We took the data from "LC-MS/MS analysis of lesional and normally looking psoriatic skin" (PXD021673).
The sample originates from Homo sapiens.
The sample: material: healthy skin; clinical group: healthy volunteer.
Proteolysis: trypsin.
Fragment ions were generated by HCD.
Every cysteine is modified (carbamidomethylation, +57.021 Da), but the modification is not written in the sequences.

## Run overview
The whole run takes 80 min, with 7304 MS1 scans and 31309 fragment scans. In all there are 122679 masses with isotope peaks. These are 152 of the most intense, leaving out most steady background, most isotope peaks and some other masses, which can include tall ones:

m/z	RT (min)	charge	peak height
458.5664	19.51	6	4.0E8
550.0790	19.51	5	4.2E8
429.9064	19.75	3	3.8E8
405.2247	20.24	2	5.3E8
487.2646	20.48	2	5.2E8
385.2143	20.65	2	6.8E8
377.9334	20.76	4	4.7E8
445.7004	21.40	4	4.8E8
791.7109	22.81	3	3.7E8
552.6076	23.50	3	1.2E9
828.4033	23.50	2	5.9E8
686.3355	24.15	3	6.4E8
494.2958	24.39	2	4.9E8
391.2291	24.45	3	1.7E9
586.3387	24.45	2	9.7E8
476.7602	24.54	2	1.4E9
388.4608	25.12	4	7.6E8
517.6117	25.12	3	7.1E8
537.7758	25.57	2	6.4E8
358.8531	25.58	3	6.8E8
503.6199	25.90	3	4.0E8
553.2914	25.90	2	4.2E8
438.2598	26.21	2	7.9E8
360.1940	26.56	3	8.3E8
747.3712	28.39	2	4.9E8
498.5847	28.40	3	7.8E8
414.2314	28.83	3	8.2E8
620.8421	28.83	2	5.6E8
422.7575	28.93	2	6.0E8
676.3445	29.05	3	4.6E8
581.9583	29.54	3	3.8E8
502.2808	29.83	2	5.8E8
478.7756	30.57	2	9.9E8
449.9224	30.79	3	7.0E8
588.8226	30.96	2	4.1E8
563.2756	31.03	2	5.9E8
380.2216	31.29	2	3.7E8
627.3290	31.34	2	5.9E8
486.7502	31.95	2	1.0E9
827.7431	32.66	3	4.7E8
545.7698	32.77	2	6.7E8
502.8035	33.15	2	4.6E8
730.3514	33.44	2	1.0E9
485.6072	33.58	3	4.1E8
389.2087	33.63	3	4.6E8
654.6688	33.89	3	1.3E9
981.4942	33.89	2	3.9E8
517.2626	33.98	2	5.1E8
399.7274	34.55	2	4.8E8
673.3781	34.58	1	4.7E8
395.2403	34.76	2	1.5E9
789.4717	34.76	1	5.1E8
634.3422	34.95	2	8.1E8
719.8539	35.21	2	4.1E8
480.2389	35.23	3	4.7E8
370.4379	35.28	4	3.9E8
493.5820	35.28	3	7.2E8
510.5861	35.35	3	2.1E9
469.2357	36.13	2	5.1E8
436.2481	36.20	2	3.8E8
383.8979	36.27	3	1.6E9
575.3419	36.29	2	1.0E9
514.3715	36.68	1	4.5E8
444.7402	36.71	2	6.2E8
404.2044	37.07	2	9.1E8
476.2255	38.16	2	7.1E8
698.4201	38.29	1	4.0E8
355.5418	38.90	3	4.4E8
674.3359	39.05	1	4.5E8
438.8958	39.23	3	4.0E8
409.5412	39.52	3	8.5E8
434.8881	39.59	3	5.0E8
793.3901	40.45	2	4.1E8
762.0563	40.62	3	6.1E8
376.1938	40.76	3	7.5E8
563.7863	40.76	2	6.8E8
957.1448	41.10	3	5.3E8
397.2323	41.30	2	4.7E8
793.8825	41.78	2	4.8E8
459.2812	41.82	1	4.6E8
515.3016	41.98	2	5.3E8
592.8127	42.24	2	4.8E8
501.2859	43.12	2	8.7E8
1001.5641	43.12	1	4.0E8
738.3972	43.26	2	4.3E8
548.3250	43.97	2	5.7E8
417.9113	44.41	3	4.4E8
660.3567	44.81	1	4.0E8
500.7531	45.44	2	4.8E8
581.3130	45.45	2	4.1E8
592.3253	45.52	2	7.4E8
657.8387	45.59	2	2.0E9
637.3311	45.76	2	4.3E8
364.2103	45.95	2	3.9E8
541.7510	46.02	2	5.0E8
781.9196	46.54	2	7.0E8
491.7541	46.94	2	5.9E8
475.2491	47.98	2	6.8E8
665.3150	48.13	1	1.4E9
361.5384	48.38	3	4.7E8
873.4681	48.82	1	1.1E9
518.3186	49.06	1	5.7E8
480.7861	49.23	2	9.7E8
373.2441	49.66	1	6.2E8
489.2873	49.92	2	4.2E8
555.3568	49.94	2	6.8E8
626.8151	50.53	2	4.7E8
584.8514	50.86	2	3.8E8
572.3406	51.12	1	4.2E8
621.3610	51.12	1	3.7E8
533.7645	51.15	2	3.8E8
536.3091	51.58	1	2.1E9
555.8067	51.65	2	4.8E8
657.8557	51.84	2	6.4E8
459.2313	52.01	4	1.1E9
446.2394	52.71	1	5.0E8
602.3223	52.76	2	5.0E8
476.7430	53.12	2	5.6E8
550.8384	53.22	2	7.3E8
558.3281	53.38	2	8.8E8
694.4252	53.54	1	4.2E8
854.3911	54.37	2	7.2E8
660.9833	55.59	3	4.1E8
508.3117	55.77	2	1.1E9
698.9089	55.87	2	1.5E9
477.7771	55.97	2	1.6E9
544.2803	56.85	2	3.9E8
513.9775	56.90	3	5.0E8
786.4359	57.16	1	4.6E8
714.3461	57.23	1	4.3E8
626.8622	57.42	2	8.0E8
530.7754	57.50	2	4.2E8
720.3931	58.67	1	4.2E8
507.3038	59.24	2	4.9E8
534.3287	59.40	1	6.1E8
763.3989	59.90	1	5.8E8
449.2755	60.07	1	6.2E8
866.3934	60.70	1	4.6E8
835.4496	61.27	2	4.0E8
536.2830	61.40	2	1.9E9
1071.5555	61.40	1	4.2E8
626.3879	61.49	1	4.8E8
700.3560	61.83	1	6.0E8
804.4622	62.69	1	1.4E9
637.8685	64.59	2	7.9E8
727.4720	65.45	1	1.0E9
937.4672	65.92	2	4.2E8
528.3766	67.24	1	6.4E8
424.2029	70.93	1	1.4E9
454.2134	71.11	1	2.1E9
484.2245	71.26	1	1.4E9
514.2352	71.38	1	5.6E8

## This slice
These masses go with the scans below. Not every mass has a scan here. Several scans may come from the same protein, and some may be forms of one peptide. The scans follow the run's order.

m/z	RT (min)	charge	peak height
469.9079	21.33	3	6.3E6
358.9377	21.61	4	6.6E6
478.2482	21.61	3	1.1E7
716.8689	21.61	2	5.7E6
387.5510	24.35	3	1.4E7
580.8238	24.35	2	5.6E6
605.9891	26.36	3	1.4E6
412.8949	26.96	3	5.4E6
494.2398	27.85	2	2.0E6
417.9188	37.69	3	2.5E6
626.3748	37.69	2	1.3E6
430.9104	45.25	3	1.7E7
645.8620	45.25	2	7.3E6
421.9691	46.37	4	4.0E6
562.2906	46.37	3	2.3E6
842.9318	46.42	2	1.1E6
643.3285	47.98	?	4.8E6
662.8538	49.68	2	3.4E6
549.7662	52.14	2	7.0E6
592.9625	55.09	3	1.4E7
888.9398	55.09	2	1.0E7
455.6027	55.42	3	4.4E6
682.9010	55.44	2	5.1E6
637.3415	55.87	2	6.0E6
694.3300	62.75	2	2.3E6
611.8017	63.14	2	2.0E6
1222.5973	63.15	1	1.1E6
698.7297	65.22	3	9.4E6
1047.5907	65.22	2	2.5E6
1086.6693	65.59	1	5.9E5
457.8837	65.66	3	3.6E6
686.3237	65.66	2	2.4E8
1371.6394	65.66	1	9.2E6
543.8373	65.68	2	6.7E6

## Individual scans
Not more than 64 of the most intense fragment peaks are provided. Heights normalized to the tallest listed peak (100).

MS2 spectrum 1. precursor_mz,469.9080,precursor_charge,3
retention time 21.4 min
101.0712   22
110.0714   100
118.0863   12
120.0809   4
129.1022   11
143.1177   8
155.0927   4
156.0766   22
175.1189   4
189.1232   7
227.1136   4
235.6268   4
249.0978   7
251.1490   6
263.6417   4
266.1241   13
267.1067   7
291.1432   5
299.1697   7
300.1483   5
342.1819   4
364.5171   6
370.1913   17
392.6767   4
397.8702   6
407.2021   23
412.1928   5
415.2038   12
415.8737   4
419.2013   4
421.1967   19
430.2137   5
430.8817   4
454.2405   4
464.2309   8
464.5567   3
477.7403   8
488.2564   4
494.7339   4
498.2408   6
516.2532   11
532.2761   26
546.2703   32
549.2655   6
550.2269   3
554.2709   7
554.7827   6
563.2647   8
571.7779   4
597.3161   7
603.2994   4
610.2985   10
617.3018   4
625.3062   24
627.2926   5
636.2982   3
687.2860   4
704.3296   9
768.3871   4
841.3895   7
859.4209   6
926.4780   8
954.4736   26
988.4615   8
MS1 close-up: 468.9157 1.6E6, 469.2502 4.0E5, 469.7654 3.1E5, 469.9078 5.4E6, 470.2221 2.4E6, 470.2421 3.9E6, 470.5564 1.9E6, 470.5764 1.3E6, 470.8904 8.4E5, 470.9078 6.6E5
Match: RGSNTTSHLHQAV [secure, 99%]
From: Cytochrome b-c1 complex subunit 2, mitochondrial (UQCRC2, P22695)
Fragment annotation: 110.0714 -> imm. H; 546.2703 -> b_10(2+); 954.4736 -> b_9; 101.0712 -> imm. Q; 421.1967 -> b_8(2+); 266.1241 -> internal-HQ; 118.0863 -> y_1; 415.2038 -> b_4; 516.2532 -> b_5; 610.2985 -> b_11(2+); 704.3296 -> b_7; 926.4780 -> a_9; 477.7403 -> b_9(2+); 464.2309 -> precursor-NH3(3+); 841.3895 -> b_8; 189.1232 -> y_2; 299.1697 -> y_3-H2O; 498.2408 -> b_5-H2O; 251.1490 -> internal-HL; 300.1483 -> b_6-H2O(2+); 412.1928 -> b_8-H2O(2+); 454.2405 -> y_4; 488.2564 -> y_9-H2O(2+); 617.3018 -> b_6

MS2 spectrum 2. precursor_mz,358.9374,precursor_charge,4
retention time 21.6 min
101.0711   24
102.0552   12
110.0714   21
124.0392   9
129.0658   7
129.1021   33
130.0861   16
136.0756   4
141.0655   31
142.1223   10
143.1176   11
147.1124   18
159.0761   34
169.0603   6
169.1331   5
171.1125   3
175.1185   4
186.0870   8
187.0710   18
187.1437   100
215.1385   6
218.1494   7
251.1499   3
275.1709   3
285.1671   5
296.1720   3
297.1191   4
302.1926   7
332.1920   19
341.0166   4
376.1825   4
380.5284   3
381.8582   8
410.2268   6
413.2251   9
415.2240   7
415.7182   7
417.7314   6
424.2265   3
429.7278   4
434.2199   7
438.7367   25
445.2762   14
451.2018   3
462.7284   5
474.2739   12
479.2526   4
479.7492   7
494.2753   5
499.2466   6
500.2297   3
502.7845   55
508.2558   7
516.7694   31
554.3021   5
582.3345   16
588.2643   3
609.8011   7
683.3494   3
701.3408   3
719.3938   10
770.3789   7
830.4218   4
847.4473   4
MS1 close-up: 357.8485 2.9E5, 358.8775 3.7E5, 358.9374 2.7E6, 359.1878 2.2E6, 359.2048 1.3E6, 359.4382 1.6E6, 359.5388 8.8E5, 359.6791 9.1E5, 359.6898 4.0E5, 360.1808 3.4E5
Match: TIGEGQQHHLGGAK [secure, 99%]
From: Fibrinogen gamma chain (FGG, P02679)
Fragment annotation: 187.1437 -> a_2; 159.0761 -> internal-GE-CO; 129.1021 -> y_1-H2O; 516.7694 -> y_10(2+); 101.0711 -> imm. Q; 110.0714 -> imm. H; 332.1920 -> y_4; 187.0710 -> internal-GE; 147.1124 -> y_1; 582.3345 -> y_6; 130.0861 -> y_1-NH3; 445.2762 -> y_5; 102.0552 -> imm. E; 143.1176 -> internal-IG-CO; 719.3938 -> y_7; 186.0870 -> internal-GQ; 508.2558 -> y_10-NH3(2+); 415.7182 -> y_8-NH3(2+); 609.8011 -> y_12(2+); 129.0658 -> internal-GA; 479.7492 -> y_9-NH3(2+); 218.1494 -> y_2; 169.0603 -> internal-GE-H2O; 215.1385 -> b_2; 847.4473 -> y_8; 830.4218 -> y_8-NH3; 275.1709 -> y_3; 251.1499 -> internal-HL; 171.1125 -> internal-IG; 451.2018 -> internal-GQQH; 424.2265 -> y_8(2+)

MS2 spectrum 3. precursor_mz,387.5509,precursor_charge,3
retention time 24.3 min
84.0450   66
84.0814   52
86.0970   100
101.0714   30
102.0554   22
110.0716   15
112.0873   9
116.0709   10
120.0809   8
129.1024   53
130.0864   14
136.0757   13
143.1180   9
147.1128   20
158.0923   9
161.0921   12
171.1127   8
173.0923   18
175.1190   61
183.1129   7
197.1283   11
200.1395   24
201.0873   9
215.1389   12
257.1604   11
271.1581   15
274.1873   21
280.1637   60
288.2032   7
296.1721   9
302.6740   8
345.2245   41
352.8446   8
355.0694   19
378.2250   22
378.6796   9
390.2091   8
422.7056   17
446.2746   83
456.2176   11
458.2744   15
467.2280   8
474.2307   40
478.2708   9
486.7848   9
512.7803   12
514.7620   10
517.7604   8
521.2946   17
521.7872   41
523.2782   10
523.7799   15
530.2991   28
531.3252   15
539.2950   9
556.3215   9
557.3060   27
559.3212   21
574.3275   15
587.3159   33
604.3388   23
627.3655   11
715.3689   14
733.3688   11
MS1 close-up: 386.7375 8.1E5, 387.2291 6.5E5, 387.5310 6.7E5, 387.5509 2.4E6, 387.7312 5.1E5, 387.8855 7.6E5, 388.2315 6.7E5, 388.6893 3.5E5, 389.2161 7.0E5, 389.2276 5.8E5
Match: TSREIQTAVR [secure, 99%]
From: Histone H2B type 1-D (H2BC5, P58876) (or a close relative)
Fragment annotation: 86.0970 -> imm. L/I; 446.2746 -> y_4; 84.0450 -> imm. E-H2O; 175.1190 -> y_1; 345.2245 -> y_3; 521.7872 -> y_9-NH3(2+); 474.2307 -> b_4; 587.3159 -> b_5; 101.0714 -> imm. Q; 530.2991 -> y_9(2+); 557.3060 -> y_5-NH3; 102.0554 -> imm. E; 274.1873 -> y_2; 559.3212 -> a_5; 173.0923 -> internal-TA; 521.2946 -> y_9-H2O(2+); 574.3275 -> y_5; 715.3689 -> b_6; 161.0921 -> a_2; 456.2176 -> b_4-H2O; 257.1604 -> y_2-NH3; 112.0873 -> imm. R-NH3; 556.3215 -> y_5-H2O; 158.0923 -> y_1-NH3; 478.2708 -> y_8-NH3(2+); 486.7848 -> y_8(2+); 143.1180 -> internal-AV-CO; 171.1127 -> internal-AV

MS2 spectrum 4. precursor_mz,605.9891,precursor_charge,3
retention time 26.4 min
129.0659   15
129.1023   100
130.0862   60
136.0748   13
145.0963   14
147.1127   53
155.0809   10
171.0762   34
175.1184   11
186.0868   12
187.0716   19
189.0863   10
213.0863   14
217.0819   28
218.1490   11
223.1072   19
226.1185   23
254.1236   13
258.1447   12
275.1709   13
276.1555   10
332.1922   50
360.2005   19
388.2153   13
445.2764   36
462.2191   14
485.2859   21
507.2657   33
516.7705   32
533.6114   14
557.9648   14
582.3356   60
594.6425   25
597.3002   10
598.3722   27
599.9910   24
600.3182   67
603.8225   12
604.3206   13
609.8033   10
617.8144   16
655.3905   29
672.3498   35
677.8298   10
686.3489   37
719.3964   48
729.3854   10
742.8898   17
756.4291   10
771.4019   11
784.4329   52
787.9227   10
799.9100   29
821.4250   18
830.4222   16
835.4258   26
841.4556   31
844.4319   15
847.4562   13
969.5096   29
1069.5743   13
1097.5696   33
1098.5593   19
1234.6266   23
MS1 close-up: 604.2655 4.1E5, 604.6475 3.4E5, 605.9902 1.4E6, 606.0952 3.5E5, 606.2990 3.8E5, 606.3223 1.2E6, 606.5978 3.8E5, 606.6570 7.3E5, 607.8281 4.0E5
Relative to scan 2, the neutral mass is about 383.22 Da heavier. Shared peaks include that scan's y_3, y_4, y_5, y_6, y_7, y_8, y_10(2+) and y_12(2+). Shifted by that mass: that scan's b_2 to 598.3722 (b_5 here).
Match: NRLTIGEGQQHHLGGAK [secure, 99%]
From: Fibrinogen gamma chain (FGG, P02679)
Fragment annotation: 129.1023 -> y_1-H2O; 600.3182 -> precursor-NH3(3+); 582.3356 -> y_6; 130.0862 -> y_1-NH3; 147.1127 -> y_1; 784.4329 -> b_7; 332.1922 -> y_4; 719.3964 -> y_7; 686.3489 -> b_12(2+); 445.2764 -> y_5; 1097.5696 -> b_10; 516.7705 -> y_10(2+); 841.4556 -> b_8; 799.9100 -> b_15(2+); 969.5096 -> b_9; 655.3905 -> b_6; 598.3722 -> b_5; 835.4258 -> b_16(2+); 599.9910 -> precursor-H2O(3+); 1234.6266 -> b_11; 485.2859 -> b_4; 360.2005 -> y_7(2+); 187.0716 -> internal-GE; 742.8898 -> b_13(2+); 617.8144 -> b_11(2+); 830.4222 -> y_8-NH3; 129.0659 -> internal-GA; 847.4562 -> y_8; 275.1709 -> y_3; 1069.5743 -> a_10; 254.1236 -> b_2-NH3; 258.1447 -> y_3-NH3; 186.0868 -> internal-GQ; 218.1490 -> y_2; 771.4019 -> b_14(2+); 609.8033 -> y_12(2+); 677.8298 -> b_12-NH3(2+)

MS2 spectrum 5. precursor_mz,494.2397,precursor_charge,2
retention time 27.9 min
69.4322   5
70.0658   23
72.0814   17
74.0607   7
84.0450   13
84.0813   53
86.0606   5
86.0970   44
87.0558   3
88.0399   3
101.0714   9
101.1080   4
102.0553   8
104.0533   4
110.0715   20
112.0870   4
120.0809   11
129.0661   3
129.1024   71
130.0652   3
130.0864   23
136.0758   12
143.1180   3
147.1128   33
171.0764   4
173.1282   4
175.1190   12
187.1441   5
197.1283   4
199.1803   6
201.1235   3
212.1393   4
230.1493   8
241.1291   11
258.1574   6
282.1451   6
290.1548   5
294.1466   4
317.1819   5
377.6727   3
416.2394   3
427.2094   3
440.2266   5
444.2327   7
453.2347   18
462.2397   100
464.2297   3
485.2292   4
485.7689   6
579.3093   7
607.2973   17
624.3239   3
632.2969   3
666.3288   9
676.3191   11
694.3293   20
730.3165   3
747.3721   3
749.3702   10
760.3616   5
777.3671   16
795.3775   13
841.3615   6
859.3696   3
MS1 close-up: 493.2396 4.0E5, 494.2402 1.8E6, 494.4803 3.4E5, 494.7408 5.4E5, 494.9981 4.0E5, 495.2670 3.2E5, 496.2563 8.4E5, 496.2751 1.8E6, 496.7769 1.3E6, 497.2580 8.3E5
Match: TRWYSM(ox)K [secure, 99%]
From: Fibrinogen gamma chain (FGG, P02679)
Fragment annotation: 462.2397 -> precursor-CH4SO(2+); 129.1024 -> y_1-H2O; 84.0813 -> imm. K-NH3; 147.1128 -> y_1; 130.0864 -> y_1-NH3; 694.3293 -> b_5; 607.2973 -> b_4; 777.3671 -> b_6-CH4SO; 136.0758 -> imm. Y; 676.3191 -> b_5-H2O; 241.1291 -> b_2-NH3; 666.3288 -> a_5; 230.1493 -> y_2-CH4SO; 74.0607 -> a_1; 444.2327 -> b_3; 258.1574 -> b_2; 841.3615 -> b_6; 317.1819 -> y_3-CH4SO; 485.2292 -> precursor-H2O(2+); 104.0533 -> imm. M; 294.1466 -> y_2; 101.1080 -> imm. K; 112.0870 -> imm. R-NH3; 416.2394 -> a_3; 730.3165 -> y_5; 427.2094 -> b_3-NH3

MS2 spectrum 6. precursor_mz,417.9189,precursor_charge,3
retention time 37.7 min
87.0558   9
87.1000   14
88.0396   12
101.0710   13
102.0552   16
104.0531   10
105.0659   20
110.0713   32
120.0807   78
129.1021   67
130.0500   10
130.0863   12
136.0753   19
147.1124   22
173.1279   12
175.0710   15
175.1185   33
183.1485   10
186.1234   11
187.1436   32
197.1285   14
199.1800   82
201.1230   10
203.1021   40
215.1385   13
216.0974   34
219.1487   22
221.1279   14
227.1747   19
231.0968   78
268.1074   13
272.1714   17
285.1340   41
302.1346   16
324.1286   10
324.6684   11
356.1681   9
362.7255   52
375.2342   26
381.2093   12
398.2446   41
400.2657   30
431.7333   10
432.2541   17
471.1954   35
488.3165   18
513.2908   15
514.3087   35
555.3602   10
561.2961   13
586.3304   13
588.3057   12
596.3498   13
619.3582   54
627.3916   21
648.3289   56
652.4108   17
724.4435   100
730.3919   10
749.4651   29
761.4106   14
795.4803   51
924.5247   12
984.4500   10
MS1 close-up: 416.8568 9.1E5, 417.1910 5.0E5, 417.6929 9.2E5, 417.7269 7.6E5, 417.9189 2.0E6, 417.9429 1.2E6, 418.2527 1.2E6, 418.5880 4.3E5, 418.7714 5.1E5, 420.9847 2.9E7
Match: LLTEAPLNPRK [secure, 99%]
From: Alpha-centractin (ACTR1A, P61163)
Fragment annotation: 724.4435 -> y_6; 199.1800 -> a_2; 129.1021 -> y_1-H2O; 362.7255 -> y_6(2+); 795.4803 -> y_7; 398.2446 -> y_7(2+); 514.3087 -> y_4; 400.2657 -> y_3; 147.1124 -> y_1; 627.3916 -> y_5; 227.1747 -> b_2; 302.1346 -> internal-TEA; 102.0552 -> imm. E; 513.2908 -> y_9(2+); 924.5247 -> y_8; 130.0863 -> y_1-NH3; 87.0558 -> imm. N

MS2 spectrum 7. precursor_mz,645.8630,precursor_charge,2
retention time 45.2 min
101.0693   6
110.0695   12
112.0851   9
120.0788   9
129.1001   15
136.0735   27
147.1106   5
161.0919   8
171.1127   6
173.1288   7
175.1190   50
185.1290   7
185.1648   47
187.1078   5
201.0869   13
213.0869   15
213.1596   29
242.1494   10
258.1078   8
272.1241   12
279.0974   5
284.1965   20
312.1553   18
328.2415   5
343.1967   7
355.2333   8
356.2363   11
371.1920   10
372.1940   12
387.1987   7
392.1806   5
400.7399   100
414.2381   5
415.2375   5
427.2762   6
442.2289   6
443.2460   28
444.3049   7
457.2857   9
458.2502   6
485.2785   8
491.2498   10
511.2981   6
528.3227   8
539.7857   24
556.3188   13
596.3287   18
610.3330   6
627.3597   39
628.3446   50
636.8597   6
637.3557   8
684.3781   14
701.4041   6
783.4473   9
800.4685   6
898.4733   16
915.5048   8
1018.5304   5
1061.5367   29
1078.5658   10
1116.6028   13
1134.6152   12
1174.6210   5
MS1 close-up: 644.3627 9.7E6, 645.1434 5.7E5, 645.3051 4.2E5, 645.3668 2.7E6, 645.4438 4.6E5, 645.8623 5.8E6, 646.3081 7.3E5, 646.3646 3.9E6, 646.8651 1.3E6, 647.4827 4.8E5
Match: VLYDVQELRR [secure, 99%]
From: Annexin A4 (ANXA4, P09525)
Fragment annotation: 400.7399 -> y_6(2+); 175.1190 -> y_1; 185.1648 -> a_2; 1061.5367 -> y_8-NH3; 213.1596 -> b_2; 136.0735 -> imm. Y; 539.7857 -> y_8(2+); 596.3287 -> y_9(2+); 898.4733 -> y_7-NH3; 684.3781 -> y_5-NH3; 1116.6028 -> b_9; 556.3188 -> y_4-NH3; 491.2498 -> b_4; 371.1920 -> internal-QEL; 1078.5658 -> y_8; 783.4473 -> y_6-NH3; 258.1078 -> internal-QE; 637.3557 -> precursor-H2O(2+) 13C; 915.5048 -> y_7; 444.3049 -> y_3; 458.2502 -> y_7(2+); 427.2762 -> y_3-NH3; 101.0693 -> imm. Q; 636.8597 -> precursor-H2O(2+); 701.4041 -> y_5; 800.4685 -> y_6; 279.0974 -> internal-YD; 1174.6210 -> y_9-NH3; 392.1806 -> internal-LYD

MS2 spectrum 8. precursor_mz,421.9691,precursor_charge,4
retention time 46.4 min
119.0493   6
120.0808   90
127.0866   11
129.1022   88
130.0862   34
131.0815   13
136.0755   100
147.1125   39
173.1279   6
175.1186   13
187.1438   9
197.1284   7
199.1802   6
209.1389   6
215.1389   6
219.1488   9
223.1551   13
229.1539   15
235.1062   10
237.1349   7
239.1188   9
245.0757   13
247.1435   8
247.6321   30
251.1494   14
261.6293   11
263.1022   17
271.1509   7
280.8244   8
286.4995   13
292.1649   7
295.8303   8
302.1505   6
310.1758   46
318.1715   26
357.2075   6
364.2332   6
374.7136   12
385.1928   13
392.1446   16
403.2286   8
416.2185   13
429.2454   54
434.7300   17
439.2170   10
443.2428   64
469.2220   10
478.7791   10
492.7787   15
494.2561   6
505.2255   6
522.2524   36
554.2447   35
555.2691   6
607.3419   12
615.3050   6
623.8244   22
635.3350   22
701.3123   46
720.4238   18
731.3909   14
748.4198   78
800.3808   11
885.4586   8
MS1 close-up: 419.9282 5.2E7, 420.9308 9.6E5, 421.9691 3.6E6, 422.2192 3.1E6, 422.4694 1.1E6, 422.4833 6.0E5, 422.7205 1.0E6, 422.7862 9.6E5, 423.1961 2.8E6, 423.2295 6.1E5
Match: NRNHLLHVFDEYK [secure, 99%]
From: Annexin A4 (ANXA4, P09525)
Fragment annotation: 136.0755 -> imm. Y; 120.0808 -> imm. F; 129.1022 -> y_1-H2O; 748.4198 -> b_6; 443.2428 -> b_7(2+); 310.1758 -> y_2; 701.3123 -> y_5; 147.1125 -> y_1; 522.2524 -> b_4; 554.2447 -> y_4; 130.0862 -> y_1-NH3; 318.1715 -> b_5(2+); 635.3350 -> b_5; 623.8244 -> b_10(2+); 720.4238 -> a_6; 434.7300 -> b_7-NH3(2+); 263.1022 -> internal-FD; 392.1446 -> internal-FDE; 492.7787 -> b_8(2+); 251.1494 -> internal-HL; 731.3909 -> b_6-NH3; 245.0757 -> internal-DE; 223.1551 -> internal-HL-CO; 416.2185 -> b_10(3+); 385.1928 -> b_3; 374.7136 -> b_6(2+); 607.3419 -> a_5; 261.6293 -> b_4(2+); 800.3808 -> y_6; 439.2170 -> y_3; 235.1062 -> internal-FD-CO; 469.2220 -> y_7(2+); 219.1488 -> internal-VF-CO; 247.1435 -> internal-VF; 295.8303 -> b_7(3+); 271.1509 -> b_2; 292.1649 -> y_2-H2O; 237.1349 -> internal-HV; 505.2255 -> b_4-NH3; 364.2332 -> internal-HLL; 209.1389 -> internal-HV-CO; 615.3050 -> b_10-NH3(2+); 494.2561 -> a_4

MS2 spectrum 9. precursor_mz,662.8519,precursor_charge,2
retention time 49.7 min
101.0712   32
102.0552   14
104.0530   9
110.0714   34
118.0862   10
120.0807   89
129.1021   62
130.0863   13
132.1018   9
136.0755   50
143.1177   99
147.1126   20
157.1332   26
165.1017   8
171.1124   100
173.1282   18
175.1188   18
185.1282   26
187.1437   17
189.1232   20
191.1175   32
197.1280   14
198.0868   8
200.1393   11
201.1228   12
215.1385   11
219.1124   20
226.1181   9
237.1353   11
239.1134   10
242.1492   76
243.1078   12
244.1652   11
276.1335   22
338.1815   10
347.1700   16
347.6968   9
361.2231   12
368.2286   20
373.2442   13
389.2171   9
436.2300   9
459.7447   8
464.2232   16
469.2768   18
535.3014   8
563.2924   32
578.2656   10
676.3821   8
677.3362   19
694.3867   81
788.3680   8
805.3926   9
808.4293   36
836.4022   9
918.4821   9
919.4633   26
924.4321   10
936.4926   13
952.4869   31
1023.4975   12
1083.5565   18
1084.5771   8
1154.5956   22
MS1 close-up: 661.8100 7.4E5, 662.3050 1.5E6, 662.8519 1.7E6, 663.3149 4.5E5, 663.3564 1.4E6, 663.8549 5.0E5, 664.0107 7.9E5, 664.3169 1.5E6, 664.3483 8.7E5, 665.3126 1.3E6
Match: AVAFQNPQTHVI [secure, 99%]
From: Cytochrome b-c1 complex subunit 2, mitochondrial (UQCRC2, P22695)
Fragment annotation: 171.1124 -> b_2; 143.1177 -> a_2; 120.0807 -> imm. F; 694.3867 -> y_6; 242.1492 -> b_3; 808.4293 -> y_7; 110.0714 -> imm. H; 563.2924 -> internal-PQTHV; 191.1175 -> internal-AF-CO; 101.0712 -> imm. Q; 919.4633 -> y_8-NH3; 276.1335 -> internal-FQ; 1154.5956 -> y_10; 219.1124 -> internal-AF; 368.2286 -> y_3; 469.2768 -> y_4; 1083.5565 -> y_9; 347.1700 -> internal-AFQ; 464.2232 -> internal-PQTH; 936.4926 -> y_8; 243.1078 -> internal-QN; 361.2231 -> a_4; 237.1353 -> internal-HV; 239.1134 -> internal-TH; 338.1815 -> internal-THV; 226.1181 -> internal-PQ; 132.1018 -> y_1; 389.2171 -> b_4; 918.4821 -> y_8-H2O; 347.6968 -> y_6(2+); 459.7447 -> y_8-H2O(2+); 676.3821 -> y_6-H2O

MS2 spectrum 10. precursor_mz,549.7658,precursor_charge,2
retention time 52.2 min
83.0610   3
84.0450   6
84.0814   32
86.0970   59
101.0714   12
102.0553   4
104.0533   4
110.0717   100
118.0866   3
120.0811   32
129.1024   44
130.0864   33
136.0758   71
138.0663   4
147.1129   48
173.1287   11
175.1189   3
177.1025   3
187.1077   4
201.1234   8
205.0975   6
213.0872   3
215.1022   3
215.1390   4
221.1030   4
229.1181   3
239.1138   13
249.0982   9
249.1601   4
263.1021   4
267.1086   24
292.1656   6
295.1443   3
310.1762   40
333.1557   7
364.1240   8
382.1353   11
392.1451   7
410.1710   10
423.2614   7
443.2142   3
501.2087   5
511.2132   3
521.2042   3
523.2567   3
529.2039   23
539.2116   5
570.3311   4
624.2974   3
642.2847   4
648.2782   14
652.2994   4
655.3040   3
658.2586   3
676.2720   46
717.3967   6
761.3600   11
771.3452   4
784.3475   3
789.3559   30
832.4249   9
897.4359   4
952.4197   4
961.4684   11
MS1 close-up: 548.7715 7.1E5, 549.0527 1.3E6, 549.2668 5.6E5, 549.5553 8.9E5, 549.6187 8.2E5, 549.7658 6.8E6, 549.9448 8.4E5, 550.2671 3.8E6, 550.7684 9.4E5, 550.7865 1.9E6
Match: HEDFFLYK [secure, 99%]
From: Tubulointerstitial nephritis antigen-like (TINAGL1, Q9GZM7)
Fragment annotation: 110.0717 -> imm. H; 136.0758 -> imm. Y; 86.0970 -> imm. L/I; 147.1129 -> y_1; 676.2720 -> b_5; 129.1024 -> y_1-H2O; 310.1762 -> y_2; 130.0864 -> y_1-NH3; 84.0814 -> imm. K-NH3; 120.0811 -> imm. F; 789.3559 -> b_6; 267.1086 -> b_2; 529.2039 -> b_4; 648.2782 -> a_5; 239.1138 -> a_2; 761.3600 -> a_6; 382.1353 -> b_3; 961.4684 -> y_7; 410.1710 -> internal-DFF; 832.4249 -> y_6; 249.0982 -> b_2-H2O; 364.1240 -> b_3-H2O; 392.1451 -> internal-EDF; 423.2614 -> y_3; 292.1656 -> y_2-H2O; 84.0450 -> imm. E-H2O; 717.3967 -> y_5; 501.2087 -> a_4; 539.2116 -> internal-EDFF; 570.3311 -> y_4; 102.0553 -> imm. E; 952.4197 -> b_7; 263.1021 -> internal-DF; 771.3452 -> b_6-H2O; 523.2567 -> internal-DFFL; 295.1443 -> internal-FF; 658.2586 -> b_5-H2O

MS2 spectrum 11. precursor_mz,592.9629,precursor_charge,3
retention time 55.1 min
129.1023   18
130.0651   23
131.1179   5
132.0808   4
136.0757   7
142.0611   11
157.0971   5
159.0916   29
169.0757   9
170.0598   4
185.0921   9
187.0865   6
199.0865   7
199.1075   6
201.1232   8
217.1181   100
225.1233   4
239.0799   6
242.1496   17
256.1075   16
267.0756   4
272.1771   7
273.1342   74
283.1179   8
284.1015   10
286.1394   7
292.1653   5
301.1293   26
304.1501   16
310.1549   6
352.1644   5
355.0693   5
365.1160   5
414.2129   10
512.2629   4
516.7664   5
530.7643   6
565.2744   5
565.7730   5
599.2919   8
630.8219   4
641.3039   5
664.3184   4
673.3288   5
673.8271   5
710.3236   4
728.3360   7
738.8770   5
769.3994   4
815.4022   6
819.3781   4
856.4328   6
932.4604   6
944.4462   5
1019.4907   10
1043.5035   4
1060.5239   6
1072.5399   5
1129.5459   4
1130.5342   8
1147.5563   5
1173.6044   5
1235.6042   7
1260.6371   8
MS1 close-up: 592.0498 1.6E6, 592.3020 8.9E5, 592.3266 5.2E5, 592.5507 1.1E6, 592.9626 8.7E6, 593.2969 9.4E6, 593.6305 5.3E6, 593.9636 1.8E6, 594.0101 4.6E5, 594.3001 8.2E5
Match: NWIQYKEGFGHLSPT [secure, 99%]
From: Fibrinogen gamma chain (FGG, P02679)
Fragment annotation: 217.1181 -> y_2; 273.1342 -> a_2; 159.0916 -> imm. W; 301.1293 -> b_2; 242.1496 -> internal-IQ; 304.1501 -> y_3; 414.2129 -> b_3; 284.1015 -> b_2-NH3; 1019.4907 -> b_8; 185.0921 -> internal-SP; 201.1232 -> internal-LS; 283.1179 -> b_2-H2O; 286.1394 -> y_3-H2O; 136.0757 -> imm. Y; 1235.6042 -> y_11; 199.1075 -> y_2-H2O; 815.4022 -> y_8; 673.8271 -> y_12-NH3(2+); 738.8770 -> y_13(2+); 673.3288 -> y_12-H2O(2+); 944.4462 -> y_9; 157.0971 -> internal-SP-CO; 292.1653 -> internal-YK; 1072.5399 -> y_10

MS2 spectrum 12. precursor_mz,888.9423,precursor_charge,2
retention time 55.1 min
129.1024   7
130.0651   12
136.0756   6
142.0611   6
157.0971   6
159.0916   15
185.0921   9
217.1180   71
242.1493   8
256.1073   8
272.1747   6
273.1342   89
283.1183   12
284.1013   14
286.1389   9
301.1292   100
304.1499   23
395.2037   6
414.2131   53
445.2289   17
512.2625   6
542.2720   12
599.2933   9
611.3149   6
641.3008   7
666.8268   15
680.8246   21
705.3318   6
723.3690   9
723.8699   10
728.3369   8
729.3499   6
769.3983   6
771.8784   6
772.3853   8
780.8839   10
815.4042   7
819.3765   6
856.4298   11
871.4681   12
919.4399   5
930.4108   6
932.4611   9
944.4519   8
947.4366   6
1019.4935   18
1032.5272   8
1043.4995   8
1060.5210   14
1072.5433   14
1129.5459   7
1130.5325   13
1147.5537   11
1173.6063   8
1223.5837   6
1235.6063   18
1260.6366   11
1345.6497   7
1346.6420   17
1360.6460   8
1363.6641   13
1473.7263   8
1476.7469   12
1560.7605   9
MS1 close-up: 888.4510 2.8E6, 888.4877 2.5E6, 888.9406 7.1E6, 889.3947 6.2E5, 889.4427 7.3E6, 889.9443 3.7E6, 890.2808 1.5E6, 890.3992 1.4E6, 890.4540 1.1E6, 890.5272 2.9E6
Same neutral mass as scan 11, at another charge and at about the same time. Recurring here: that scan's b_3, b_8, y_2, y_3, y_8, y_9, y_10 and y_11.
Match: NWIQYKEGFGHLSPT [secure, 99%]
From: Fibrinogen gamma chain (FGG, P02679)
Fragment annotation: 301.1292 -> b_2; 273.1342 -> a_2; 217.1180 -> y_2; 414.2131 -> b_3; 304.1499 -> y_3; 680.8246 -> b_11(2+); 1235.6063 -> y_11; 1019.4935 -> b_8; 1346.6420 -> y_12-NH3; 159.0916 -> imm. W; 284.1013 -> b_2-NH3; 1072.5433 -> y_10; 1363.6641 -> y_12; 283.1183 -> b_2-H2O; 1476.7469 -> y_13; 542.2720 -> b_4; 780.8839 -> b_13(2+); 185.0921 -> internal-SP; 286.1389 -> y_3-H2O; 1560.7605 -> b_13; 944.4519 -> y_9; 242.1493 -> internal-IQ; 1473.7263 -> b_12; 1360.6460 -> b_11; 772.3853 -> b_13-H2O(2+) 13C; 815.4042 -> y_8; 1345.6497 -> y_12-H2O; 157.0971 -> internal-SP-CO; 771.8784 -> b_13-H2O(2+); 705.3318 -> b_5; 1223.5837 -> b_10; 611.3149 -> y_6; 395.2037 -> internal-GHLS; 136.0756 -> imm. Y

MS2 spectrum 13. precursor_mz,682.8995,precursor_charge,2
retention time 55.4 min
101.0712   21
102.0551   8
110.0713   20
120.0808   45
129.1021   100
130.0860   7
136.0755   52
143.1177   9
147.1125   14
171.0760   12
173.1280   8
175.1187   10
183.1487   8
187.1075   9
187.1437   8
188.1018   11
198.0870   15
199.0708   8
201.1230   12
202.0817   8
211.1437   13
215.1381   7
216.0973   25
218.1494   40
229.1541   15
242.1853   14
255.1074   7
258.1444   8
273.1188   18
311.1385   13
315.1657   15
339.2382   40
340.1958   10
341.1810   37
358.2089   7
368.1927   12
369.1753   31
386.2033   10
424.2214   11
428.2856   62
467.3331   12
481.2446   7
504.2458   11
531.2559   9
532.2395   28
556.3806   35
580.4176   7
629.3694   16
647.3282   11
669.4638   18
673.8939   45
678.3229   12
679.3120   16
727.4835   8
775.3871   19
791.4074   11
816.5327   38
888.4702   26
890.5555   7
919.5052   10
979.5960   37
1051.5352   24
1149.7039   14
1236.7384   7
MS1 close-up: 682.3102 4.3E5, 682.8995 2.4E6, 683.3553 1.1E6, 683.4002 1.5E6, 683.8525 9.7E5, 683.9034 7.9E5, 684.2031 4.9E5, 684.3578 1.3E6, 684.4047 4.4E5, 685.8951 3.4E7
Match: QSGLYFIKPLKA [secure, 99%]
From: Fibrinogen gamma chain (FGG, P02679)
Fragment annotation: 428.2856 -> y_4; 136.0755 -> imm. Y; 120.0808 -> imm. F; 673.8939 -> precursor-H2O(2+); 218.1494 -> y_2; 339.2382 -> internal-IKP; 816.5327 -> y_7; 979.5960 -> y_8; 556.3806 -> y_5; 369.1753 -> b_4-NH3; 532.2395 -> b_5-NH3; 216.0973 -> b_2; 101.0712 -> a_1; 669.4638 -> y_6; 273.1188 -> b_3; 679.3120 -> b_6-NH3; 629.3694 -> b_11-H2O(2+); 198.0870 -> b_2-H2O; 242.1853 -> internal-IK; 1149.7039 -> y_10; 311.1385 -> internal-YF; 211.1437 -> internal-PL; 467.3331 -> internal-KPLK; 678.3229 -> b_6-H2O; 201.1230 -> y_2-NH3; 368.1927 -> b_4-H2O; 424.2214 -> internal-LYF; 188.1018 -> a_2; 791.4074 -> b_7-H2O; 386.2033 -> b_4; 919.5052 -> b_8-H2O; 531.2559 -> b_5-H2O; 183.1487 -> internal-PL-CO; 258.1444 -> internal-SGL; 199.0708 -> b_2-NH3; 255.1074 -> b_3-H2O; 1236.7384 -> y_11; 481.2446 -> internal-GLYF; 358.2089 -> a_4

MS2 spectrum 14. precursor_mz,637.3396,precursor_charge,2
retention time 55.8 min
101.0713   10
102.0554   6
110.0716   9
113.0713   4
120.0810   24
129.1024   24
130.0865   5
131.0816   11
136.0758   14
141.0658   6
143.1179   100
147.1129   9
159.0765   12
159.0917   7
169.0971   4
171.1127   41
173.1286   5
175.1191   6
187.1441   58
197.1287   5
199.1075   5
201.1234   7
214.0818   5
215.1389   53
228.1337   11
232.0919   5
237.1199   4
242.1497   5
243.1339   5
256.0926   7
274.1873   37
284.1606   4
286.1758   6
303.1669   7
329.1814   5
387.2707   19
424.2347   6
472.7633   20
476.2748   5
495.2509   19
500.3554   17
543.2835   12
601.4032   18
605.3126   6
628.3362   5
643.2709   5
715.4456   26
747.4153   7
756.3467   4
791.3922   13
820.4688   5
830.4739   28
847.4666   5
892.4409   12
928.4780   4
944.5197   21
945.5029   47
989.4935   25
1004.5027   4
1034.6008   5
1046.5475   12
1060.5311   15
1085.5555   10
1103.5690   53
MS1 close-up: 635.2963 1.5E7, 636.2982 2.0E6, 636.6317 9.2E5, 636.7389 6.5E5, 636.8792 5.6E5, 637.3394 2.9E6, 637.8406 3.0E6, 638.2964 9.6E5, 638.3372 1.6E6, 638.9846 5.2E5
Match: GLGTDDNTLIRV [secure, 99%]
From: Annexin A4 (ANXA4, P09525)
Fragment annotation: 143.1179 -> a_2; 187.1441 -> internal-TL-CO; 1103.5690 -> y_10; 215.1389 -> internal-TL; 945.5029 -> y_8; 171.1127 -> b_2; 274.1873 -> y_2; 830.4739 -> y_7; 715.4456 -> y_6; 387.2707 -> y_3; 601.4032 -> y_5; 500.3554 -> y_4; 1046.5475 -> y_9; 543.2835 -> y_10-H2O(2+); 159.0765 -> internal-GT; 228.1337 -> b_3; 131.0816 -> internal-GT-CO; 1085.5555 -> y_10-H2O; 141.0658 -> internal-GT-H2O; 628.3362 -> precursor-H2O(2+); 329.1814 -> b_4; 197.1287 -> internal-TL-H2O; 928.4780 -> y_8-NH3

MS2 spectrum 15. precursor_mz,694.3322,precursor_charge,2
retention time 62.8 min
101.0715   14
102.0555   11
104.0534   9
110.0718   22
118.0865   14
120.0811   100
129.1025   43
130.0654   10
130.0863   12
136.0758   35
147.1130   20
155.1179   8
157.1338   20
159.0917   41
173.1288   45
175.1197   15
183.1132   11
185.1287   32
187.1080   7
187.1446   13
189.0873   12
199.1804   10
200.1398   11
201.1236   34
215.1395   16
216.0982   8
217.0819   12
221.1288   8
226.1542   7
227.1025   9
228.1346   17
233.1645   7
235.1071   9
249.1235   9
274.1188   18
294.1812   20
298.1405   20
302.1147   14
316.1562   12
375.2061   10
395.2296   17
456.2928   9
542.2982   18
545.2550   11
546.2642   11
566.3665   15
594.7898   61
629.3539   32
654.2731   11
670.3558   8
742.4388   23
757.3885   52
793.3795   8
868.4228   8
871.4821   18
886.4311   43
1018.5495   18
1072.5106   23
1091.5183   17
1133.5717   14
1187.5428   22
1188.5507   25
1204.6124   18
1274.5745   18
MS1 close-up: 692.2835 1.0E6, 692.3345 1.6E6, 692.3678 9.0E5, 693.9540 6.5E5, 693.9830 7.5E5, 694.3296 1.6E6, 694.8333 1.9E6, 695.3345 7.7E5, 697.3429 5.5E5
Match: LSDWESQFTFK [secure, 99%]
From: Membrane-associated progesterone receptor component 1 (PGRMC1, O00264)
Fragment annotation: 120.0811 -> imm. F; 757.3885 -> y_6; 173.1288 -> a_2; 129.1025 -> y_1-H2O; 886.4311 -> y_7; 159.0917 -> imm. W; 201.1236 -> b_2; 1188.5507 -> y_9 13C; 1072.5106 -> y_8; 1187.5428 -> y_9; 294.1812 -> y_2; 147.1130 -> y_1; 298.1405 -> b_3-H2O; 1274.5745 -> y_10; 542.2982 -> y_4; 274.1188 -> internal-DW-CO; 395.2296 -> y_3; 101.0715 -> imm. Q; 302.1147 -> internal-DW; 130.0863 -> y_1-NH3; 189.0873 -> internal-ES-CO; 217.0819 -> internal-ES; 102.0555 -> imm. E; 183.1132 -> b_2-H2O; 249.1235 -> internal-FT; 216.0982 -> internal-SQ; 868.4228 -> y_7-H2O; 221.1288 -> internal-FT-CO; 670.3558 -> y_5

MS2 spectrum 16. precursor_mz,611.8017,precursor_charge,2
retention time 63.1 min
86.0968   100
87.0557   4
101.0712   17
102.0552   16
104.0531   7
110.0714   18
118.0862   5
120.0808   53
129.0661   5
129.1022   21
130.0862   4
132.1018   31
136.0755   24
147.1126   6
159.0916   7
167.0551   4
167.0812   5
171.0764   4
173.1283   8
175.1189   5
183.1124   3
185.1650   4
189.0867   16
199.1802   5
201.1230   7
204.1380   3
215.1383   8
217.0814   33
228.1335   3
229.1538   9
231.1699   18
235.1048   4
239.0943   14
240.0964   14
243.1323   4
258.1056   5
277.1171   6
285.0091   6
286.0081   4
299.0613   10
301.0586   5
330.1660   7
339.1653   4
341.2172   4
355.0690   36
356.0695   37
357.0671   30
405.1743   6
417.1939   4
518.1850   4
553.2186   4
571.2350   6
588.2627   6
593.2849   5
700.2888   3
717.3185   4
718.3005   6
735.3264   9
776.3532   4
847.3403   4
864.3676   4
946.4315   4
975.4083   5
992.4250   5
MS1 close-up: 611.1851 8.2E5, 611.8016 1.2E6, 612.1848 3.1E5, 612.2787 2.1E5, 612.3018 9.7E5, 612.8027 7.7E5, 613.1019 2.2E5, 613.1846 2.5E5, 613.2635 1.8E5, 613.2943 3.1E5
Match: SELSGNFEQVI [secure, 99%]
From: Annexin A4 (ANXA4, P09525)
Fragment annotation: 86.0968 -> imm. L/I; 120.0808 -> imm. F; 217.0814 -> b_2; 132.1018 -> y_1; 231.1699 -> y_2; 101.0712 -> imm. Q; 102.0552 -> imm. E; 189.0867 -> a_2; 240.0964 -> internal-EQ-H2O; 735.3264 -> b_7; 215.1383 -> internal-EL-CO; 173.1283 -> internal-LS-CO; 330.1660 -> b_3; 201.1230 -> internal-LS; 405.1743 -> internal-FEQ; 277.1171 -> internal-FE; 571.2350 -> b_6-NH3; 588.2627 -> b_6; 718.3005 -> b_7-NH3; 992.4250 -> b_9; 258.1056 -> internal-EQ; 975.4083 -> b_9-NH3; 717.3185 -> b_7-H2O; 864.3676 -> b_8; 417.1939 -> b_4; 341.2172 -> y_3-H2O; 243.1323 -> internal-EL; 847.3403 -> b_8-NH3; 87.0557 -> imm. N; 183.1124 -> internal-LS-H2O; 228.1335 -> internal-QV

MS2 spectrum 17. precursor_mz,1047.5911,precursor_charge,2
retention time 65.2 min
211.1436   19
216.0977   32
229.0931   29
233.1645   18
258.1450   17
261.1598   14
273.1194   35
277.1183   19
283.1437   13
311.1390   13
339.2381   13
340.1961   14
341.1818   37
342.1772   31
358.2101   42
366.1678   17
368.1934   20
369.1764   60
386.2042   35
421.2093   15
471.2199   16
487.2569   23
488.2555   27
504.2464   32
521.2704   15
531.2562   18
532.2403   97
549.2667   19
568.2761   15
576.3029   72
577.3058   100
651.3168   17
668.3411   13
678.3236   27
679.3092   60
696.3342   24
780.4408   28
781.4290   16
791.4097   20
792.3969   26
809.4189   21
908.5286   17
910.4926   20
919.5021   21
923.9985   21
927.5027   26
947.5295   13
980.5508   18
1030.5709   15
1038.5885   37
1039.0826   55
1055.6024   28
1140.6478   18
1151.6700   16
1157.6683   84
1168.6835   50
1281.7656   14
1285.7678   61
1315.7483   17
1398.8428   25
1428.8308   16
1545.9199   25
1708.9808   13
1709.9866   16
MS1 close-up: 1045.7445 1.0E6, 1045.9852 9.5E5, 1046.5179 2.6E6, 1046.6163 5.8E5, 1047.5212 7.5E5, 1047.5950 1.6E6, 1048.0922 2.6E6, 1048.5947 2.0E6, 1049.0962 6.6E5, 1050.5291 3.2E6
Compared with scan 13, the neutral mass is about 729.38 Da heavier. Recurring here: that scan's b_2, b_3 and b_4. Shifted by that mass: scan 13's y_2 to 947.5295 (y_8 here), y_4 to 1157.6683 (y_10 here), y_5 to 1285.7678 (y_11 here), y_6 to 1398.8428 (y_12 here), y_7 to 1545.9199 (y_13 here).
Match: QSGLYFIKPLKANQQFLV [probable, 90%]
From: Fibrinogen gamma chain (FGG, P02679)
Fragment annotation: 532.2403 -> b_5-NH3; 1157.6683 -> y_10; 1285.7678 -> y_11; 679.3092 -> b_6-NH3; 369.1764 -> b_4-NH3; 1039.0826 -> precursor-NH3(2+); 358.2101 -> a_4; 1038.5885 -> precursor-H2O(2+); 273.1194 -> b_3; 386.2042 -> b_4; 216.0977 -> b_2; 678.3236 -> b_6-H2O; 792.3969 -> b_7-NH3; 1398.8428 -> y_12; 1545.9199 -> y_13; 696.3342 -> b_6; 923.9985 -> b_16-NH3(2+); 809.4189 -> b_7; 919.5021 -> b_8-H2O; 791.4097 -> b_7-H2O; 368.1934 -> b_4-H2O; 549.2667 -> b_5; 211.1436 -> internal-PL; 1140.6478 -> y_10-NH3; 531.2562 -> b_5-H2O; 233.1645 -> internal-FI-CO; 258.1450 -> internal-SGL; 1709.9866 -> y_14 13C; 781.4290 -> a_7; 521.2704 -> a_5; 421.2093 -> internal-SGLY; 261.1598 -> internal-FI; 1708.9808 -> y_14; 283.1437 -> internal-YF-CO; 311.1390 -> internal-YF; 668.3411 -> a_6; 947.5295 -> y_8; 339.2381 -> internal-IKP

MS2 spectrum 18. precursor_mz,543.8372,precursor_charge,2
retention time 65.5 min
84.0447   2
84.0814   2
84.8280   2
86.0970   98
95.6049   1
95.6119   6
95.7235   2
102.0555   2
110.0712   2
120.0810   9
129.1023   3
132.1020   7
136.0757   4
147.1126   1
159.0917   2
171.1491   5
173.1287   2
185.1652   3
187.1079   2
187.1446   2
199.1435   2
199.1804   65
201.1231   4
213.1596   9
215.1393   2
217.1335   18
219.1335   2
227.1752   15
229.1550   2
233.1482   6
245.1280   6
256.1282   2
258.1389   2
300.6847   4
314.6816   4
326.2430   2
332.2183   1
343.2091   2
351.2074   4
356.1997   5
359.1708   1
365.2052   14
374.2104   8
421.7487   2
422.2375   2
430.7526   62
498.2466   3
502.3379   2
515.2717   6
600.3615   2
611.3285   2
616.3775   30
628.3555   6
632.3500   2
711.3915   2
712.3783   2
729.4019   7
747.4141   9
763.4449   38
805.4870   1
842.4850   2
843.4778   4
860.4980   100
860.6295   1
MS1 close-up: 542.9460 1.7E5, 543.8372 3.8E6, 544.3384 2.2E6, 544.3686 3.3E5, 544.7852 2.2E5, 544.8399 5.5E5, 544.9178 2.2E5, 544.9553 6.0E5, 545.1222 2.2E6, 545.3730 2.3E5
Match: IIPFNRLTI [secure, 99%]
From: Fibrinogen gamma chain (FGG, P02679)
Fragment annotation: 860.4980 -> y_7; 86.0970 -> imm. L/I; 199.1804 -> a_2; 430.7526 -> y_7(2+); 763.4449 -> y_6; 616.3775 -> y_5; 217.1335 -> internal-PF-CO; 227.1752 -> b_2; 120.0810 -> imm. F; 729.4019 -> internal-PFNRLT; 132.1020 -> y_1; 245.1280 -> internal-PF; 515.2717 -> internal-PFNR; 628.3555 -> internal-PFNRL; 233.1482 -> y_2; 843.4778 -> y_7-NH3; 421.7487 -> y_7-H2O(2+); 215.1393 -> y_2-H2O; 422.2375 -> y_7-NH3(2+); 502.3379 -> y_4; 842.4850 -> y_7-H2O; 359.1708 -> internal-PFN

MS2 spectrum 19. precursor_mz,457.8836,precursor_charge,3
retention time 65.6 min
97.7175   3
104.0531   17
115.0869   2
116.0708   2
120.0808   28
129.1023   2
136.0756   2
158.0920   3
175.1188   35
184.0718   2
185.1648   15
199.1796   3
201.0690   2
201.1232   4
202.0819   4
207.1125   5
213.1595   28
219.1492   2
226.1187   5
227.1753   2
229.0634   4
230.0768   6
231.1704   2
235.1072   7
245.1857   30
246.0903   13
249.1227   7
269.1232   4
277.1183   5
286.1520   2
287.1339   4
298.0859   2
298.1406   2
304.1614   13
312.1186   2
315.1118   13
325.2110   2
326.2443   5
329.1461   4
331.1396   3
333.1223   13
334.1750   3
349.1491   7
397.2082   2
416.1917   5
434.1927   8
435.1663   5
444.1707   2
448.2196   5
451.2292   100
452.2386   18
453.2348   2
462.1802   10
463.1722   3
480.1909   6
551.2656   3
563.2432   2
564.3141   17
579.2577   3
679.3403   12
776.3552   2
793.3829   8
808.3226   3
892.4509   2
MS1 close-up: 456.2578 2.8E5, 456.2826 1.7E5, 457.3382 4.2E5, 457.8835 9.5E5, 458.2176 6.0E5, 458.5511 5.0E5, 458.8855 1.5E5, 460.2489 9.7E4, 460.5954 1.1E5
Match: MNSFVNDIFER [secure, 99%]
From: Histone H2B type 1-D (H2BC5, P58876) (or a close relative)
Fragment annotation: 451.2292 -> y_3; 175.1188 -> y_1; 120.0808 -> imm. F; 104.0531 -> imm. M; 564.3141 -> y_4; 333.1223 -> b_3; 304.1614 -> y_2; 315.1118 -> b_3-H2O; 246.0903 -> b_2; 679.3403 -> y_5; 462.1802 -> b_4-H2O; 793.3829 -> y_6; 249.1227 -> internal-FE-CO; 235.1072 -> internal-SF; 349.1491 -> internal-NSF; 480.1909 -> b_4; 230.0768 -> internal-ND; 277.1183 -> internal-FE; 226.1187 -> y_3(2+); 207.1125 -> internal-SF-CO; 448.2196 -> internal-NSFV; 202.0819 -> internal-NS; 329.1461 -> internal-VND; 287.1339 -> y_2-NH3; 229.0634 -> b_2-NH3; 808.3226 -> b_7; 334.1750 -> internal-SFV; 579.2577 -> b_5; 551.2656 -> a_5; 158.0920 -> y_1-NH3; 331.1396 -> internal-NSF-H2O; 184.0718 -> internal-NS-H2O; 776.3552 -> y_6-NH3; 286.1520 -> y_2-H2O; 892.4509 -> y_7

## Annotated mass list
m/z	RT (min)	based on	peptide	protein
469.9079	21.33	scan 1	RGSNTTSHLHQAV	UQCRC2
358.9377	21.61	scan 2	TIGEGQQHHLGGAK	FGG
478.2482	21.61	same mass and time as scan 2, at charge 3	TIGEGQQHHLGGAK	FGG
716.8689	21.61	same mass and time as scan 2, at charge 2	TIGEGQQHHLGGAK	FGG
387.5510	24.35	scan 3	TSREIQTAVR	H2BC5 (or a close relative)
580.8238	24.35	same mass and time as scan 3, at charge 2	TSREIQTAVR	H2BC5 (or a close relative)
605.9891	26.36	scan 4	NRLTIGEGQQHHLGGAK	FGG
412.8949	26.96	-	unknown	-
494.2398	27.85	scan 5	TRWYSM(ox)K	FGG
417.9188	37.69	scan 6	LLTEAPLNPRK	ACTR1A
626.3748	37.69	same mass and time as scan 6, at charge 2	LLTEAPLNPRK	ACTR1A
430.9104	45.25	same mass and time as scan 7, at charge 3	VLYDVQELRR	ANXA4
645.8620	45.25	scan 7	VLYDVQELRR	ANXA4
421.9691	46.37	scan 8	NRNHLLHVFDEYK	ANXA4
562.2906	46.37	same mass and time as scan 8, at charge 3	NRNHLLHVFDEYK	ANXA4
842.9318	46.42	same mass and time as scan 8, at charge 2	NRNHLLHVFDEYK	ANXA4
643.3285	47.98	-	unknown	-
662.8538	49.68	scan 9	AVAFQNPQTHVI	UQCRC2
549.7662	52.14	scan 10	HEDFFLYK	TINAGL1
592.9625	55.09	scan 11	NWIQYKEGFGHLSPT	FGG
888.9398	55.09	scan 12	NWIQYKEGFGHLSPT	FGG
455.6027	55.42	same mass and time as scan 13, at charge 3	QSGLYFIKPLKA	FGG
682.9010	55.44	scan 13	QSGLYFIKPLKA	FGG
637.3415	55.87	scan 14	GLGTDDNTLIRV	ANXA4
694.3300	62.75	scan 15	LSDWESQFTFK	PGRMC1
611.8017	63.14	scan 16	SELSGNFEQVI	ANXA4
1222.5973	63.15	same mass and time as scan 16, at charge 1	SELSGNFEQVI	ANXA4
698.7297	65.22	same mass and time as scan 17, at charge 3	QSGLYFIKPLKANQQFLV	FGG
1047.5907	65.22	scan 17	QSGLYFIKPLKANQQFLV	FGG
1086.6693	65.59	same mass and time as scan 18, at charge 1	IIPFNRLTI	FGG
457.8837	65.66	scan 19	MNSFVNDIFER	H2BC5 (or a close relative)
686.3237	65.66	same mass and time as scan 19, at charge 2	MNSFVNDIFER	H2BC5 (or a close relative)
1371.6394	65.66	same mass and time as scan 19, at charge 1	MNSFVNDIFER	H2BC5 (or a close relative)
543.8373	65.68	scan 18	IIPFNRLTI	FGG

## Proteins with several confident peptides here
- Scans 1 and 9: 2 peptides of Cytochrome b-c1 complex subunit 2, mitochondrial (UQCRC2, P22695). These scans cover residues 163-174 and 301-313 of its 453 residues.
- Scans 2, 4, 5, 11, 12, 13, 17 and 18: 7 peptides of Fibrinogen gamma chain (FGG, P02679). These scans cover residues 189-206, 233-247, 400-406 and 412-432 of its 453 residues.
- Scans 3 and 19: 2 peptides of Histone H2B type 1-D (H2BC5, P58876). These scans cover residues 63-73 and 91-100 of its 126 residues. Each could also come from a close relative.
- Scans 7, 8, 14 and 16: 4 peptides of Annexin A4 (ANXA4, P09525). These scans cover residues 70-80, 88-97, 201-213 and 260-271 of its 319 residues.